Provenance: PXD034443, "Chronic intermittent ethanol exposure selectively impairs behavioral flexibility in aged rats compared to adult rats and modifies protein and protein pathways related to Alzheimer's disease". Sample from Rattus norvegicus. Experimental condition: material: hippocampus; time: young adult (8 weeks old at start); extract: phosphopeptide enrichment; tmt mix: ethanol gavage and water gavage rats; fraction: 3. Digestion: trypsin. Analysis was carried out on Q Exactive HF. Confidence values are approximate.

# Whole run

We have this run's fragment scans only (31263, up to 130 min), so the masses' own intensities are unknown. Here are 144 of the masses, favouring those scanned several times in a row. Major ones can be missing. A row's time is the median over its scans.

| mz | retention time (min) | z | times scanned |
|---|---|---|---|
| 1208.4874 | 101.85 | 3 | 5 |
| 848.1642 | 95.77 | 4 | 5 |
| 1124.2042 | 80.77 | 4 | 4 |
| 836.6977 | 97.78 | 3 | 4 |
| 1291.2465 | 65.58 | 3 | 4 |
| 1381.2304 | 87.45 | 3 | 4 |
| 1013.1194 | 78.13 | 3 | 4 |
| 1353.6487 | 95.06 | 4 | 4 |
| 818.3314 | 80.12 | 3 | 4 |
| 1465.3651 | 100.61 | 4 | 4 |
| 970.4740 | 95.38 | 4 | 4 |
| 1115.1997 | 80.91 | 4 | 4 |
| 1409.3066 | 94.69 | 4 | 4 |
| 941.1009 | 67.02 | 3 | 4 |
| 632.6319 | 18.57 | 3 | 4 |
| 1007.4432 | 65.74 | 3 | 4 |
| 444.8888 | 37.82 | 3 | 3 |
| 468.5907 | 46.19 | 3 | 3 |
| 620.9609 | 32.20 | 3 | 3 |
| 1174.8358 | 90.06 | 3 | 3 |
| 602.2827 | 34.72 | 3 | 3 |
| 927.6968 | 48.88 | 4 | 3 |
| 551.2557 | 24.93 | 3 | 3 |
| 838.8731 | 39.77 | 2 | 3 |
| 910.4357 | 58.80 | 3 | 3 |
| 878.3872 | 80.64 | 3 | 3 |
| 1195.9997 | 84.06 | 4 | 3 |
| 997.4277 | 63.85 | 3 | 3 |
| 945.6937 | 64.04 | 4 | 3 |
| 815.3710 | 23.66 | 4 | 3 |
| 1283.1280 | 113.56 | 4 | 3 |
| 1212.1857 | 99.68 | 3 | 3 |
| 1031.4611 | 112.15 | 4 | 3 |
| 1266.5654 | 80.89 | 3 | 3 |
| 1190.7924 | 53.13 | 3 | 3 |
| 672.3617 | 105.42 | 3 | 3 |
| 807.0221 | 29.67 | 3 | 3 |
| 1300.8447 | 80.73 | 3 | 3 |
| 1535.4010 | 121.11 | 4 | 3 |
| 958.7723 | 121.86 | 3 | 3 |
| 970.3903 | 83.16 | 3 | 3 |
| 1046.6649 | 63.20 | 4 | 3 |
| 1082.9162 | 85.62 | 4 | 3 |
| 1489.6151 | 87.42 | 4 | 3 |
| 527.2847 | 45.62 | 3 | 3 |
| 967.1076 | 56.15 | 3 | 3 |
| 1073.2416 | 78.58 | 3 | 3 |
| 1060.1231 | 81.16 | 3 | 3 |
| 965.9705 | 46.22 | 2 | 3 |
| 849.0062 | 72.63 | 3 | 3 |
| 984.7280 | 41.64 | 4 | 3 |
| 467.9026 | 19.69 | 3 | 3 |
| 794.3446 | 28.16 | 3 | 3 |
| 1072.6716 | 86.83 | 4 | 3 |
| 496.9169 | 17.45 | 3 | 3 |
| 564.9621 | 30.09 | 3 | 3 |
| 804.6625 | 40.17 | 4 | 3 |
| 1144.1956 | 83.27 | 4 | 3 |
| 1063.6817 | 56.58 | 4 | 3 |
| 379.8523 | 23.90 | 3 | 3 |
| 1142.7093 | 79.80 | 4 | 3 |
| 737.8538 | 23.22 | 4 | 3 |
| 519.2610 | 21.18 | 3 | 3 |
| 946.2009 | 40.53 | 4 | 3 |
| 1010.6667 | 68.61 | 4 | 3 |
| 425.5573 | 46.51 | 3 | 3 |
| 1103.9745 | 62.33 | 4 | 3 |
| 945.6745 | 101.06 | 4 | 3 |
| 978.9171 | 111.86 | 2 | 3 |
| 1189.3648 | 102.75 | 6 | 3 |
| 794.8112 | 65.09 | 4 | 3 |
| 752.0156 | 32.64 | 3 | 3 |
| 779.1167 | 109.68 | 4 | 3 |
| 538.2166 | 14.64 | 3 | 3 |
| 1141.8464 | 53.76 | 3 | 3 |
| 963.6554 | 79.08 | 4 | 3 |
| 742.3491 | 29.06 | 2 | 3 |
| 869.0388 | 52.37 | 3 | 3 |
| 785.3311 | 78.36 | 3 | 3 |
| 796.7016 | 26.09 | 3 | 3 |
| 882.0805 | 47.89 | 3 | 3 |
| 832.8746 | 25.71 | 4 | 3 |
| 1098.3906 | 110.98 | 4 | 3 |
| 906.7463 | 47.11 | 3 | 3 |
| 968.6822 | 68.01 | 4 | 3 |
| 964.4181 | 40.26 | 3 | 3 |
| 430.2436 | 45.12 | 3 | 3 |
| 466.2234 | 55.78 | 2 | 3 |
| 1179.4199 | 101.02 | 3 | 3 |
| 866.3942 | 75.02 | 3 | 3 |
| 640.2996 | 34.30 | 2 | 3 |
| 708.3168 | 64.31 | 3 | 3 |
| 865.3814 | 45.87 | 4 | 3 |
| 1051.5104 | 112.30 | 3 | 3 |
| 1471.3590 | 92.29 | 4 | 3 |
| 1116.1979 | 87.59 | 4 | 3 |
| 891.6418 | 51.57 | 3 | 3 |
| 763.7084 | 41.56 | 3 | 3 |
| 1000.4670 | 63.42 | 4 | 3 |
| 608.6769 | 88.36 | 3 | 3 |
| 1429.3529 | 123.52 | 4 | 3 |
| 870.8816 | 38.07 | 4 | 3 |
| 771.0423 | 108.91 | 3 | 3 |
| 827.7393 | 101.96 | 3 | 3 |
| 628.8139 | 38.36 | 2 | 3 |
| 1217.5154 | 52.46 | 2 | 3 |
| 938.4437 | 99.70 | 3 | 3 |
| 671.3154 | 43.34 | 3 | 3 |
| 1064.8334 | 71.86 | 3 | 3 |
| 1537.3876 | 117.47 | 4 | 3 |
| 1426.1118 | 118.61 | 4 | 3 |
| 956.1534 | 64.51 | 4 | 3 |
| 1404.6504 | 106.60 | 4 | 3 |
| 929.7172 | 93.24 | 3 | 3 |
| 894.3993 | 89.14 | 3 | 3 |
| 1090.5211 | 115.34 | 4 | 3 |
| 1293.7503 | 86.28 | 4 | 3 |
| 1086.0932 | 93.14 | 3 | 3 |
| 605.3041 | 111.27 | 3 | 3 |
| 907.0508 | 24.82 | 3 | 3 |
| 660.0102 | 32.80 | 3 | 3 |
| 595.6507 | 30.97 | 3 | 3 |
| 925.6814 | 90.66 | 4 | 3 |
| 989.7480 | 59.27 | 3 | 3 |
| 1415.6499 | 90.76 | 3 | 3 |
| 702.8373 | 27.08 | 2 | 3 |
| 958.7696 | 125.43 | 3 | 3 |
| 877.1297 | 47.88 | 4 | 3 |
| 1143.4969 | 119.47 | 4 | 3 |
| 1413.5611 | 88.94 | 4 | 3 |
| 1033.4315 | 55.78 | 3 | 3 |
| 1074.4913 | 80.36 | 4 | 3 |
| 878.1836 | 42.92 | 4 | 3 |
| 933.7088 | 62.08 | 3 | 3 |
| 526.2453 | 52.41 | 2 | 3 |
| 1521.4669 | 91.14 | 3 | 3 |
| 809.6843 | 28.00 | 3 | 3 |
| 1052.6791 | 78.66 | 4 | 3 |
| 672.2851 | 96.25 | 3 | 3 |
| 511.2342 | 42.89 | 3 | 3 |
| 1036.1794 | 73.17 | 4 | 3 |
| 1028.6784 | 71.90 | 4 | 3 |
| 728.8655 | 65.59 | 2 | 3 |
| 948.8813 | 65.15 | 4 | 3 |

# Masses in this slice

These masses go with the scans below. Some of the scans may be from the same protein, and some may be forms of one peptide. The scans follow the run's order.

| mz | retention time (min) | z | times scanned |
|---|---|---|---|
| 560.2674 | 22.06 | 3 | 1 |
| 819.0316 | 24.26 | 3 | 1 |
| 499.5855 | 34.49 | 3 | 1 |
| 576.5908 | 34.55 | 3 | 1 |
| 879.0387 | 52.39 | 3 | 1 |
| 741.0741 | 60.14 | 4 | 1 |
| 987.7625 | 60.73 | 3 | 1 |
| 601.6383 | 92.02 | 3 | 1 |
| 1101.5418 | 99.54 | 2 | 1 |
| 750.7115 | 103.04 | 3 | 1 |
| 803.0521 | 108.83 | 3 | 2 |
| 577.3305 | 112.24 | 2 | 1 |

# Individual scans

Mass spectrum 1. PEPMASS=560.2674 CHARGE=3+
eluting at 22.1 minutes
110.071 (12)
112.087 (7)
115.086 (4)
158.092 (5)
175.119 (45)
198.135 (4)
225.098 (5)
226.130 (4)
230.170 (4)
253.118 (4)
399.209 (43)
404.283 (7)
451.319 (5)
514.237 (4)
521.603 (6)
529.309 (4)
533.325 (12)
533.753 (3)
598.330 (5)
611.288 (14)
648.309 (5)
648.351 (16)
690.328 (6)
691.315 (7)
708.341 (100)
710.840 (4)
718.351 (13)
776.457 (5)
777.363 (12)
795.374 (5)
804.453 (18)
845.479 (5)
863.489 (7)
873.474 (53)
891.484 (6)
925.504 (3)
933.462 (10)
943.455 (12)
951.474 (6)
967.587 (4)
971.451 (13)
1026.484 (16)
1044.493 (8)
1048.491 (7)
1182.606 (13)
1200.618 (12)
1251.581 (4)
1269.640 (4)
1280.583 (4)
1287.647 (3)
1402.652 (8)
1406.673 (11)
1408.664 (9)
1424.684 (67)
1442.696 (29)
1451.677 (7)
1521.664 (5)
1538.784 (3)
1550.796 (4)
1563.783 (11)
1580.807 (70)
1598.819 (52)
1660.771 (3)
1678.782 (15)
Marked peaks: 175.119: y1, 399.209: y3, 514.237: y4, 611.288: y5, 708.341: y6, 404.283: b1, 533.325: b2, 648.351: b3, 804.453: b4, 971.451: b5, 1280.583: b8, 158.092: y1-NH3, 690.328: y6-H2O, 691.315: y6-NH3, 777.363: y7-H3PO4, 933.462: y8-H3PO4, 1048.491: y9-H3PO4, 873.474: b5-H3PO4, 1182.606: b8-H3PO4, 1269.640: b9-H3PO4, 776.457: a4, 943.455: a5, 1678.782: prec, 225.098: internal-SH, 110.071: immonium H, 112.087: immonium R-NH3
Likeliest peptide: (tmtpro)-VEDRS(ph)PPDSHR
Estimated probability: 0.99
From: Tyrosyl-DNA phosphodiesterase 1 (Tdp1, Q4G056)

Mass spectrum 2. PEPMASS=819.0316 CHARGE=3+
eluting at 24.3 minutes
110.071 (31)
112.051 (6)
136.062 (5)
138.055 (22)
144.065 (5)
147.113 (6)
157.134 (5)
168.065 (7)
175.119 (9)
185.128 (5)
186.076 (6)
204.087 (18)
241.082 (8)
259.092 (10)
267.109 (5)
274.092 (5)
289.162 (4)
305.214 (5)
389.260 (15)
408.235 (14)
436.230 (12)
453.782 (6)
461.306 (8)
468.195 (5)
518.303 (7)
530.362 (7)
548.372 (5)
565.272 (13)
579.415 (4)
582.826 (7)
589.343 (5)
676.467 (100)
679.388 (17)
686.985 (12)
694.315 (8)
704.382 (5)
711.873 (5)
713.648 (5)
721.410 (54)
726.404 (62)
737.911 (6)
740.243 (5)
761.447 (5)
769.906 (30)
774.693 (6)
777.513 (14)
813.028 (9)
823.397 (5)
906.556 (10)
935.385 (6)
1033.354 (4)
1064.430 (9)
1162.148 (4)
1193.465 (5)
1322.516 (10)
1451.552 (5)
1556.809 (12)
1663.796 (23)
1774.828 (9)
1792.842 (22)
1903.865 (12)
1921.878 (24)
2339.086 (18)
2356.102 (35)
Marked peaks: 175.119: y1, 906.556: y5, 453.782: y5²⁺, 518.303: y6²⁺, 582.826: y7²⁺, 711.873: y9²⁺, 259.092: b2, 1033.354: b8, 1663.796: y11-NH3, 1792.842: y12-NH3, 1921.878: y13-NH3, 241.082: b2-H2O, 813.028: prec-H2O³⁺, 305.214: intact tag
Likeliest peptide: EEEEEEEEEEEEK(tmtpro)EVAR
Estimated probability: 0.80
From: Decapping enzyme, scavenger (St3gal4, A0A8I6AW14), if the peptide is right

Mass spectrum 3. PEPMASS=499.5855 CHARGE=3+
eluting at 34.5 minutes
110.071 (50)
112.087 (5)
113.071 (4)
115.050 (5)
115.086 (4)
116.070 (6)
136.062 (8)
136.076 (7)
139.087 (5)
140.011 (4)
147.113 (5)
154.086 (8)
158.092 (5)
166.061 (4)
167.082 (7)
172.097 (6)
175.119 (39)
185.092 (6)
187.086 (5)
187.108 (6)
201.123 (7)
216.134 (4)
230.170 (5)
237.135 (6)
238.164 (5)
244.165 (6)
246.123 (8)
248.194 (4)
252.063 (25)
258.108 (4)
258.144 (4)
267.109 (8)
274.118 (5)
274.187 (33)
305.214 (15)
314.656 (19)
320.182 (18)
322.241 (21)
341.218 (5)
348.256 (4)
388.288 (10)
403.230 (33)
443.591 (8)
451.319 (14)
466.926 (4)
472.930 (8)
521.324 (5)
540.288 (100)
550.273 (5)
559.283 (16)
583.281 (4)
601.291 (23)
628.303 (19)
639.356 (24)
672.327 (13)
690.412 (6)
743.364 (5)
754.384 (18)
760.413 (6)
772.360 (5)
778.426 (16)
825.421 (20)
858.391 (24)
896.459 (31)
Marked peaks: none made
Likeliest peptide: no reliable match

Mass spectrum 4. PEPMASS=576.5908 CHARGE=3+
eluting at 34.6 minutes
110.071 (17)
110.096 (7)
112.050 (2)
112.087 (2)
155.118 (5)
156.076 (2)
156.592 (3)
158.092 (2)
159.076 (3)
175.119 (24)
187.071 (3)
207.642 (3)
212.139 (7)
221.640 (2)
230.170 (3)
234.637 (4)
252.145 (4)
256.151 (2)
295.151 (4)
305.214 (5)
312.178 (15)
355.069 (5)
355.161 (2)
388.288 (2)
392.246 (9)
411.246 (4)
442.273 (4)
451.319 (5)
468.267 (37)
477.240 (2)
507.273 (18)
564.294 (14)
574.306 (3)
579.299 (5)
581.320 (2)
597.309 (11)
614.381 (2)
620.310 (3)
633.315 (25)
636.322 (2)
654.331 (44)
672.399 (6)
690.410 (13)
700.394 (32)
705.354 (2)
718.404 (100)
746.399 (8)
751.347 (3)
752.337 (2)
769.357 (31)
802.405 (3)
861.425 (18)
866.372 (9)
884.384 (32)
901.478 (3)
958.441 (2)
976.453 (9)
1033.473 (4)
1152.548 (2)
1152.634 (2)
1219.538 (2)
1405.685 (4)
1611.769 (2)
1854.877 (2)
Marked peaks: 175.119: y1, 312.178: y2, 156.592: y2²⁺, 411.246: y3, 468.267: y4, 234.637: y4²⁺, 597.309: y5, 654.331: y6, 769.357: y7, 884.384: y8, 392.246: b1, 507.273: b2, 564.294: b3, 158.092: y1-NH3, 295.151: y2-NH3, 579.299: y5-H2O, 636.322: y6-H2O, 751.347: y7-H2O, 752.337: y7-NH3, 866.372: y8-H2O, 633.315: b4-H3PO4, 746.399: b5-H3PO4, 861.425: b6-H3PO4, 976.453: b7-H3PO4, 1033.473: b8-H3PO4, 1219.538: b10-H3PO4, 159.076: internal-GE-CO, 187.071: internal-GE, 110.071: immonium H, 112.087: immonium R-NH3, 305.214: intact tag
Likeliest peptide: (tmtpro)-SDGS(ph)LDDGEGVHR
Estimated probability: 0.99
From: Serine incorporator 1 (Serinc1, Q7TNK0)

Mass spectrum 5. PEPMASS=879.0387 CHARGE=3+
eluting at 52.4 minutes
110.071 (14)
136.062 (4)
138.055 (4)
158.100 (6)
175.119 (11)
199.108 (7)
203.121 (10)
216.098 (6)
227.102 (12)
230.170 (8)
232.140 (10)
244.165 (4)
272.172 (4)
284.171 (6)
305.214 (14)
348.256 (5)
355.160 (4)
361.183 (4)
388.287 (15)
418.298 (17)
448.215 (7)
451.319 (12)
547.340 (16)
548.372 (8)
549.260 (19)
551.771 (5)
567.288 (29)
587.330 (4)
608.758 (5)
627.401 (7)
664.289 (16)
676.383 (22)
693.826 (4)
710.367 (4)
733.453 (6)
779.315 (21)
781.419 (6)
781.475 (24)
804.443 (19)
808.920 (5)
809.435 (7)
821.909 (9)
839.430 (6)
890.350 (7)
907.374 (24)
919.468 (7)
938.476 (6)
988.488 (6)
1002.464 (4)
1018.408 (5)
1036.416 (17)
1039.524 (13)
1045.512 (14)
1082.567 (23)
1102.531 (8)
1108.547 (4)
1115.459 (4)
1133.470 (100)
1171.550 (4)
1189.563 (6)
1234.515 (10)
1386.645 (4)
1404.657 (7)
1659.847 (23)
Marked peaks: 175.119: y1, 232.140: y2, 361.183: y3, 448.215: y4, 549.260: y5, 664.289: y6, 779.315: y7, 907.374: y8, 1036.416: y9, 1133.470: y10, 1234.515: y11, 418.298: b1, 547.340: b2, 676.383: b3, 804.443: b4, 919.468: b5, 216.098: y4-NH3²⁺, 890.350: y8-NH3, 1018.408: y9-H2O, 1115.459: y10-H2O, 608.758: y11-H2O²⁺, 988.488: b6-H3PO4, 1045.512: b7-H3PO4, 1102.531: b8-H3PO4, 1189.563: b9-H3PO4, 1404.657: b11-H3PO4, 199.108: internal-TP, 227.102: internal-PE, 355.160: internal-PEQ, 305.214: intact tag
Likeliest peptide: (tmtpro)-LEEQDS(ph)GGSNTPEQDDTSEGR
Estimated probability: 0.98
From: Microtubule-associated serine/threonine-protein kinase 1 (Mast1, Q810W7)

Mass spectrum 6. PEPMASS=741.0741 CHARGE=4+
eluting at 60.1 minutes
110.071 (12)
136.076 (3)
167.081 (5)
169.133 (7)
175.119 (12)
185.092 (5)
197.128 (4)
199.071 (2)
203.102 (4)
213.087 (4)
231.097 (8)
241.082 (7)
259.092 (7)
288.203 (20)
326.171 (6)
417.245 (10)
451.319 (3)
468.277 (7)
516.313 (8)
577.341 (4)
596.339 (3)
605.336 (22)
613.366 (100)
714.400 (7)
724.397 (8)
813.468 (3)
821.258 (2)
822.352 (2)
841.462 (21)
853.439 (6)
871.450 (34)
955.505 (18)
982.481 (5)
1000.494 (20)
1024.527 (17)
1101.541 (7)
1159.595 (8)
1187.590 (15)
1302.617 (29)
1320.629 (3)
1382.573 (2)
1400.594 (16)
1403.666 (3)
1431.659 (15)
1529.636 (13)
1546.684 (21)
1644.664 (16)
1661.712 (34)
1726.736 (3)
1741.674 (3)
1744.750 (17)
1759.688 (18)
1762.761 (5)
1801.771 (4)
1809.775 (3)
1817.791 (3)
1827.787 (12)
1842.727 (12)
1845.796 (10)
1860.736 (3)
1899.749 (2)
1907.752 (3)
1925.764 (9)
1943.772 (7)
Marked peaks: 175.119: y1, 288.203: y2, 417.245: y3, 516.313: y4, 613.366: y5, 871.450: y7, 1000.494: y8, 1101.541: y9, 468.277: b1, 605.336: b2, 841.462: b4, 955.505: b5, 1400.594: b8, 1529.636: b9, 1644.664: b10, 1759.688: b11, 1860.736: b12, 596.339: y5-NH3, 853.439: y7-H2O, 982.481: y8-H2O, 1024.527: b6-H3PO4, 1187.590: b7-H3PO4, 1302.617: b8-H3PO4, 1382.573: b8-H2O, 1431.659: b9-H3PO4, 1546.684: b10-H3PO4, 1661.712: b11-H3PO4, 1741.674: b11-H2O, 1762.761: b12-H3PO4, 1842.727: b12-H2O, 1943.772: b13-H2O, 577.341: a2, 714.400: a3, 813.468: a4, 169.133: internal-PV-CO, 185.092: internal-TT-H2O, 197.128: internal-PV, 203.102: internal-TT, 213.087: internal-TE-H2O, 231.097: internal-TE, 241.082: internal-EE-H2O, 259.092: internal-EE, 326.171: internal-EPV, 110.071: immonium H, 136.076: immonium Y
Likeliest peptide: (tmtpro)-YHHVNS(ph)YDEDDTTEEEPVEIR
Estimated probability: 0.99
From: Microtubule-associated serine/threonine-protein kinase 1 (Mast1, Q810W7)

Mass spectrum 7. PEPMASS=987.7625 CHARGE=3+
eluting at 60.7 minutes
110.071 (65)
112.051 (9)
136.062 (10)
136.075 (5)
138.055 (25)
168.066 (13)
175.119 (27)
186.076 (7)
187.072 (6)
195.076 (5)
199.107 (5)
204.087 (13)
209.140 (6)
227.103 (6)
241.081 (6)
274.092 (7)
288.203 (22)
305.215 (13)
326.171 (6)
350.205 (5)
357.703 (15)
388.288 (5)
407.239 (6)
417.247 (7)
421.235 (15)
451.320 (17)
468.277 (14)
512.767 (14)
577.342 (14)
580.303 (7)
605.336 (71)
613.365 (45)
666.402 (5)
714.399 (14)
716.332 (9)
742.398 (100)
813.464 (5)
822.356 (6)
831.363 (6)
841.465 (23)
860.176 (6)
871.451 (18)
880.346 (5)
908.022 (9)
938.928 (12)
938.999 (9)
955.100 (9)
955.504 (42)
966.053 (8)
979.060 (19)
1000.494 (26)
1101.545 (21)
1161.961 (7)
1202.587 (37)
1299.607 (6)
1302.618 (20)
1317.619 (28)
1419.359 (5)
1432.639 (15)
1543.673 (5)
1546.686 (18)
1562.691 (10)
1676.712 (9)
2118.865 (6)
The same neutral mass as scan 6, at another charge. Shared peaks include that scan's b5, y1, y2, y3, y5, y7, y8 and y9.
Marked peaks: 175.119: y1, 288.203: y2, 417.247: y3, 613.365: y5, 871.451: y7, 1000.494: y8, 1101.545: y9, 1202.587: y10, 1317.619: y11, 1432.639: y12, 1676.712: y14, 468.277: b1, 605.336: b2, 742.398: b3, 841.465: b4, 421.235: b4²⁺, 955.504: b5, 880.346: b11²⁺, 1299.607: y11-H2O, 1543.673: y13-H2O, 512.767: b6-H3PO4²⁺, 1302.618: b8-H3PO4, 716.332: b9-H3PO4²⁺, 1546.686: b10-H3PO4, 831.363: b11-H3PO4²⁺, 577.342: a2, 714.399: a3, 813.464: a4, 955.100: prec-H3PO4³⁺, 199.107: internal-EP-CO, 227.103: internal-EP, 326.171: internal-EPV, 110.071: immonium H, 136.075: immonium Y, 305.215: intact tag
Likeliest peptide: (tmtpro)-YHHVNS(ph)YDEDDTTEEEPVEIR
Estimated probability: 0.99
From: Microtubule-associated serine/threonine-protein kinase 1 (Mast1, Q810W7)

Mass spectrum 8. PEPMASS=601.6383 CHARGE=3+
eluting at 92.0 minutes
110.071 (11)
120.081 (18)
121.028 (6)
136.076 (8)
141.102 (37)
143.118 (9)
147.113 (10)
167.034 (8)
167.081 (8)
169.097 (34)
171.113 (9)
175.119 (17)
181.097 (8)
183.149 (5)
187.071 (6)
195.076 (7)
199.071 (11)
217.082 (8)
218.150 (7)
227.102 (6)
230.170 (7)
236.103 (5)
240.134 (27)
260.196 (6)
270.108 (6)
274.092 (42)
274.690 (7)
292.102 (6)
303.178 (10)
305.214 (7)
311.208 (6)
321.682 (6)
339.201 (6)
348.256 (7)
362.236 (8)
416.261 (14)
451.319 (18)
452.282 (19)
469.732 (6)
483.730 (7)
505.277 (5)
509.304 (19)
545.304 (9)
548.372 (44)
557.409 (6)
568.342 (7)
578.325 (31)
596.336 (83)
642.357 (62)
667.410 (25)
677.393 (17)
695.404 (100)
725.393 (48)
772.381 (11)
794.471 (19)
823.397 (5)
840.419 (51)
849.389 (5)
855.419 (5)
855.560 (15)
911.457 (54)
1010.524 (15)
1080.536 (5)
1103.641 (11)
Marked peaks: 175.119: y1, 303.178: y2, 416.261: y3, 545.304: y4, 642.357: y5, 321.682: y5²⁺, 362.236: b1, 509.304: b2, 596.336: b3, 695.404: b4, 794.471: b5, 725.393: y6-H3PO4, 840.419: y7-H3PO4, 911.457: y8-H3PO4, 1010.524: y9-H3PO4, 578.325: b3-H2O, 677.393: b4-H2O, 568.342: a3, 667.410: a4, 143.118: internal-VA-CO, 171.113: internal-VA, 187.071: internal-AD, 227.102: internal-PE, 120.081: immonium F, 305.214: intact tag
Likeliest peptide: (tmtpro)-GFSVVADT(ph)PELQR
Estimated probability: 0.99
From: LIM and SH3 domain protein 1 (Lasp1, Q99MZ8)

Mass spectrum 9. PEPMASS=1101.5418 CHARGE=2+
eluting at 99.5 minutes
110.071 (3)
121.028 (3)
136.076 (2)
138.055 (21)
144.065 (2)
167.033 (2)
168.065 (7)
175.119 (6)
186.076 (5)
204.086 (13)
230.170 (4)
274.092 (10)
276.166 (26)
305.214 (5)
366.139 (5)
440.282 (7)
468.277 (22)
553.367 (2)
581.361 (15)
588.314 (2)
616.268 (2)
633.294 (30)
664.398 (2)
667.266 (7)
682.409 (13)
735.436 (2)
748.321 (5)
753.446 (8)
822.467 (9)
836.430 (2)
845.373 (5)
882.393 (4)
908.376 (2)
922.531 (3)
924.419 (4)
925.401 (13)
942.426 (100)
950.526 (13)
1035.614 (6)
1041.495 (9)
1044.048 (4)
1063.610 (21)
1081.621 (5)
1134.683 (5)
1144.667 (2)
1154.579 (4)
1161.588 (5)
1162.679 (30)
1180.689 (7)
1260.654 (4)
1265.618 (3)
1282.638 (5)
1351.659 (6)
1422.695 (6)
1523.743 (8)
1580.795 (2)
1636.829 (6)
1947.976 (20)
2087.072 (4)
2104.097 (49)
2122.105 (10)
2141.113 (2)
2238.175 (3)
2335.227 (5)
Marked peaks: 175.119: y1, 276.166: y2, 633.294: y5, 748.321: y6, 845.373: y7, 942.426: y8, 1041.495: y9, 1154.579: y10, 1282.638: y11, 468.277: b1, 581.361: b2, 682.409: b3, 753.446: b4, 1161.588: b7, 1260.654: b8, 616.268: y5-NH3, 924.419: y8-H2O, 925.401: y8-NH3, 1265.618: y11-NH3, 1351.659: y12-H3PO4, 1422.695: y13-H3PO4, 1523.743: y14-H3PO4, 1636.829: y15-H3PO4, 664.398: b3-H2O, 735.436: b4-H2O, 822.467: b5-H3PO4, 950.526: b6-H3PO4, 1063.610: b7-H3PO4, 1162.679: b8-H3PO4, 440.282: a1, 553.367: a2, 667.266: internal-PPDNQD, 136.076: immonium Y, 305.214: intact tag
Likeliest peptide: (tmtpro)-YLTAS(ph)QLVPPDNQDTR
Estimated probability: 0.99
From: Phosphatidylinositol 4-kinase alpha (Pi4ka, O08662)

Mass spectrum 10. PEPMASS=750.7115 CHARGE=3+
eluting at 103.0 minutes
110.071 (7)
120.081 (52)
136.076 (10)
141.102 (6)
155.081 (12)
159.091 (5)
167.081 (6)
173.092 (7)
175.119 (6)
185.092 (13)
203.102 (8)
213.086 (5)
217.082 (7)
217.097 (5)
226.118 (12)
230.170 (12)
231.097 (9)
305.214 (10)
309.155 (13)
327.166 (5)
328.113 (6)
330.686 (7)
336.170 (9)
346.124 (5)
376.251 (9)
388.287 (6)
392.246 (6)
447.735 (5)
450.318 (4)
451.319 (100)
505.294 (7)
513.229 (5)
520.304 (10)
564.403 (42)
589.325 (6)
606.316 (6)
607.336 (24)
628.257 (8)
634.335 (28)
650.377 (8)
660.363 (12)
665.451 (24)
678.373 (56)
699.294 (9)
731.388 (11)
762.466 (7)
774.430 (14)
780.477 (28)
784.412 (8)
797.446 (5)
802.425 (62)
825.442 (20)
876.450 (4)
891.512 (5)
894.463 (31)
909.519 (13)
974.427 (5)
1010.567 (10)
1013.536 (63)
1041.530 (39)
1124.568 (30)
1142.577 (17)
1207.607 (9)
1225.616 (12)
Marked peaks: 451.319: y1, 564.403: y2, 665.451: y3, 780.477: y4, 909.519: y5, 1010.567: y6, 392.246: b1, 520.304: b2, 607.336: b3, 678.373: b4, 825.442: b5, 762.466: y4-H2O, 891.512: y5-H2O, 589.325: b3-H2O, 660.363: b4-H2O, 894.463: b6-H3PO4, 974.427: b6-H2O, 1041.530: b7-H3PO4, 1142.577: b8-H3PO4, 650.377: a4, 797.446: a5, 185.092: internal-TT-H2O, 203.102: internal-TT, 213.086: internal-TE-H2O, 217.082: internal-DT, 231.097: internal-TE, 328.113: internal-TED-H2O, 346.124: internal-TED, 120.081: immonium F, 305.214: intact tag
Likeliest peptide: (tmtpro)-SQSAFS(ph)FTTEDTLK(tmtpro)
Estimated probability: 0.99
From: Rab effector MyRIP (Myrip, Q7TNY7)

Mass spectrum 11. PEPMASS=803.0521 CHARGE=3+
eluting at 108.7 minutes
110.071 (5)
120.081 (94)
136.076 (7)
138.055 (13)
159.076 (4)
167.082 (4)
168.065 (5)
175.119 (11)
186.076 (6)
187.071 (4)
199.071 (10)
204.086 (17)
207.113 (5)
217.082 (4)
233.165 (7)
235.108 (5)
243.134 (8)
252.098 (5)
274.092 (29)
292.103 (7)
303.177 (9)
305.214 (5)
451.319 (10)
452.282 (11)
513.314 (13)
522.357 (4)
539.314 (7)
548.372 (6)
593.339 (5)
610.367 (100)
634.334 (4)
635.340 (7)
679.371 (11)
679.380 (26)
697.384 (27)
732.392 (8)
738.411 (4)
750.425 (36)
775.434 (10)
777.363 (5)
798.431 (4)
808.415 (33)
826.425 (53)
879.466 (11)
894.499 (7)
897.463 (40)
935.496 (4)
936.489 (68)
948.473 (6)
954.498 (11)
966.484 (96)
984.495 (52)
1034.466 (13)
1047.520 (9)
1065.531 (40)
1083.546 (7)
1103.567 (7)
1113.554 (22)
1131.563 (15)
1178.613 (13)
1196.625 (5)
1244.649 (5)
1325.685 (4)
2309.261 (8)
Marked peaks: 175.119: y1, 303.177: y3, 513.314: y5, 610.367: y6, 777.363: y7, 1034.466: y10, 452.282: b1, 539.314: b2, 697.384: b4, 826.425: b5, 897.463: b6, 984.495: b7, 1131.563: b8, 1244.649: b9, 593.339: y6-NH3, 750.425: y8-H3PO4, 936.489: y10-H3PO4, 1065.531: y11-H3PO4, 1178.613: y12-H3PO4, 1325.685: y13-H3PO4, 679.371: b4-H2O, 808.415: b5-H2O, 966.484: b7-H2O, 1113.554: b8-H2O, 798.431: a5, 1103.567: a8, 159.076: internal-SA, 187.071: internal-EG, 199.071: internal-SE-H2O, 207.113: internal-SF-CO, 217.082: internal-SE, 235.108: internal-SF, 243.134: internal-LE, 120.081: immonium F, 305.214: intact tag
Likeliest peptide: (tmtpro)-FSASEASFLEGEAS(ph)PPLGAR
Estimated probability: 0.99
From: Microtubule-associated serine/threonine-protein kinase 1 (Mast1, Q810W7)

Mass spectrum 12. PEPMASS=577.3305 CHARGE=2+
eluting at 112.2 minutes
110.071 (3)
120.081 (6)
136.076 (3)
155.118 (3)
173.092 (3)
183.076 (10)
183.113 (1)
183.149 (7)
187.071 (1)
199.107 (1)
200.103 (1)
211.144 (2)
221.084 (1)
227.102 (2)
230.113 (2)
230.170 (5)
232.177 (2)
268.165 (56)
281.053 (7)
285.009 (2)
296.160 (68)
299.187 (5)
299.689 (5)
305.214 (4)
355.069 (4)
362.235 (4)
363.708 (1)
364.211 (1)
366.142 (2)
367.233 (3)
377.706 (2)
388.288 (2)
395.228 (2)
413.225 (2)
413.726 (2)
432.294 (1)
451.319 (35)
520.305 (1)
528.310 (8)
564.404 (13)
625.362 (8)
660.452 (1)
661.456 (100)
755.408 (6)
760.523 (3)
Marked peaks: 451.319: y1, 564.404: y2, 661.456: y3, 760.523: y4, 281.053: b2, 183.076: b2-H3PO4, 296.160: b3-H3PO4, 395.228: b4-H3PO4, 366.142: a3, 183.149: internal-PL-CO, 211.144: internal-PL, 305.214: intact tag
Likeliest peptide: (ac)-AS(ph)IVPLK(tmtpro)
Estimated probability: 0.99
From: ATP synthase F(0) complex subunit f, mitochondrial (Atp5mf, D3ZAF6)

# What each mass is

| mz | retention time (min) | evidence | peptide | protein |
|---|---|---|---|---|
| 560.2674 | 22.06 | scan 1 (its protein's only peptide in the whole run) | (tmtpro)-VEDRS(ph)PPDSHR | Tdp1 (rests on one peptide) |
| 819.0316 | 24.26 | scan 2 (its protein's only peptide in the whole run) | EEEEEEEEEEEEK(tmtpro)EVAR (uncertain) | St3gal4, if the peptide is right (rests on one peptide) |
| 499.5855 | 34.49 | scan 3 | unknown | - |
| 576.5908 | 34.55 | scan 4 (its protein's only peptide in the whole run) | (tmtpro)-SDGS(ph)LDDGEGVHR | Serinc1 (rests on one peptide) |
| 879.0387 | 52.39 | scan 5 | (tmtpro)-LEEQDS(ph)GGSNTPEQDDTSEGR | Mast1 |
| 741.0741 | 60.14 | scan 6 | (tmtpro)-YHHVNS(ph)YDEDDTTEEEPVEIR | Mast1 |
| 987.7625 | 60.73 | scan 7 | (tmtpro)-YHHVNS(ph)YDEDDTTEEEPVEIR | Mast1 |
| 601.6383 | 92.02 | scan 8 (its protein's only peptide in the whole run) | (tmtpro)-GFSVVADT(ph)PELQR | Lasp1 (rests on one peptide) |
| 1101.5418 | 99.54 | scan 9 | (tmtpro)-YLTAS(ph)QLVPPDNQDTR | Pi4ka |
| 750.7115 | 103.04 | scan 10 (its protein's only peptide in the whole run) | (tmtpro)-SQSAFS(ph)FTTEDTLK(tmtpro) | Myrip (rests on one peptide) |
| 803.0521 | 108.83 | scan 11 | (tmtpro)-FSASEASFLEGEAS(ph)PPLGAR | Mast1 |
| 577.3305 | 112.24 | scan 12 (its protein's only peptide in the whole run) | (ac)-AS(ph)IVPLK(tmtpro) | Atp5mf (rests on one peptide) |

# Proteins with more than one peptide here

- Scans 5, 6, 7 and 11: 3 peptides of Microtubule-associated serine/threonine-protein kinase 1 (Mast1, Q810W7). These scans cover residues 341-361, 684-704 and 778-797 of its 1570 residues.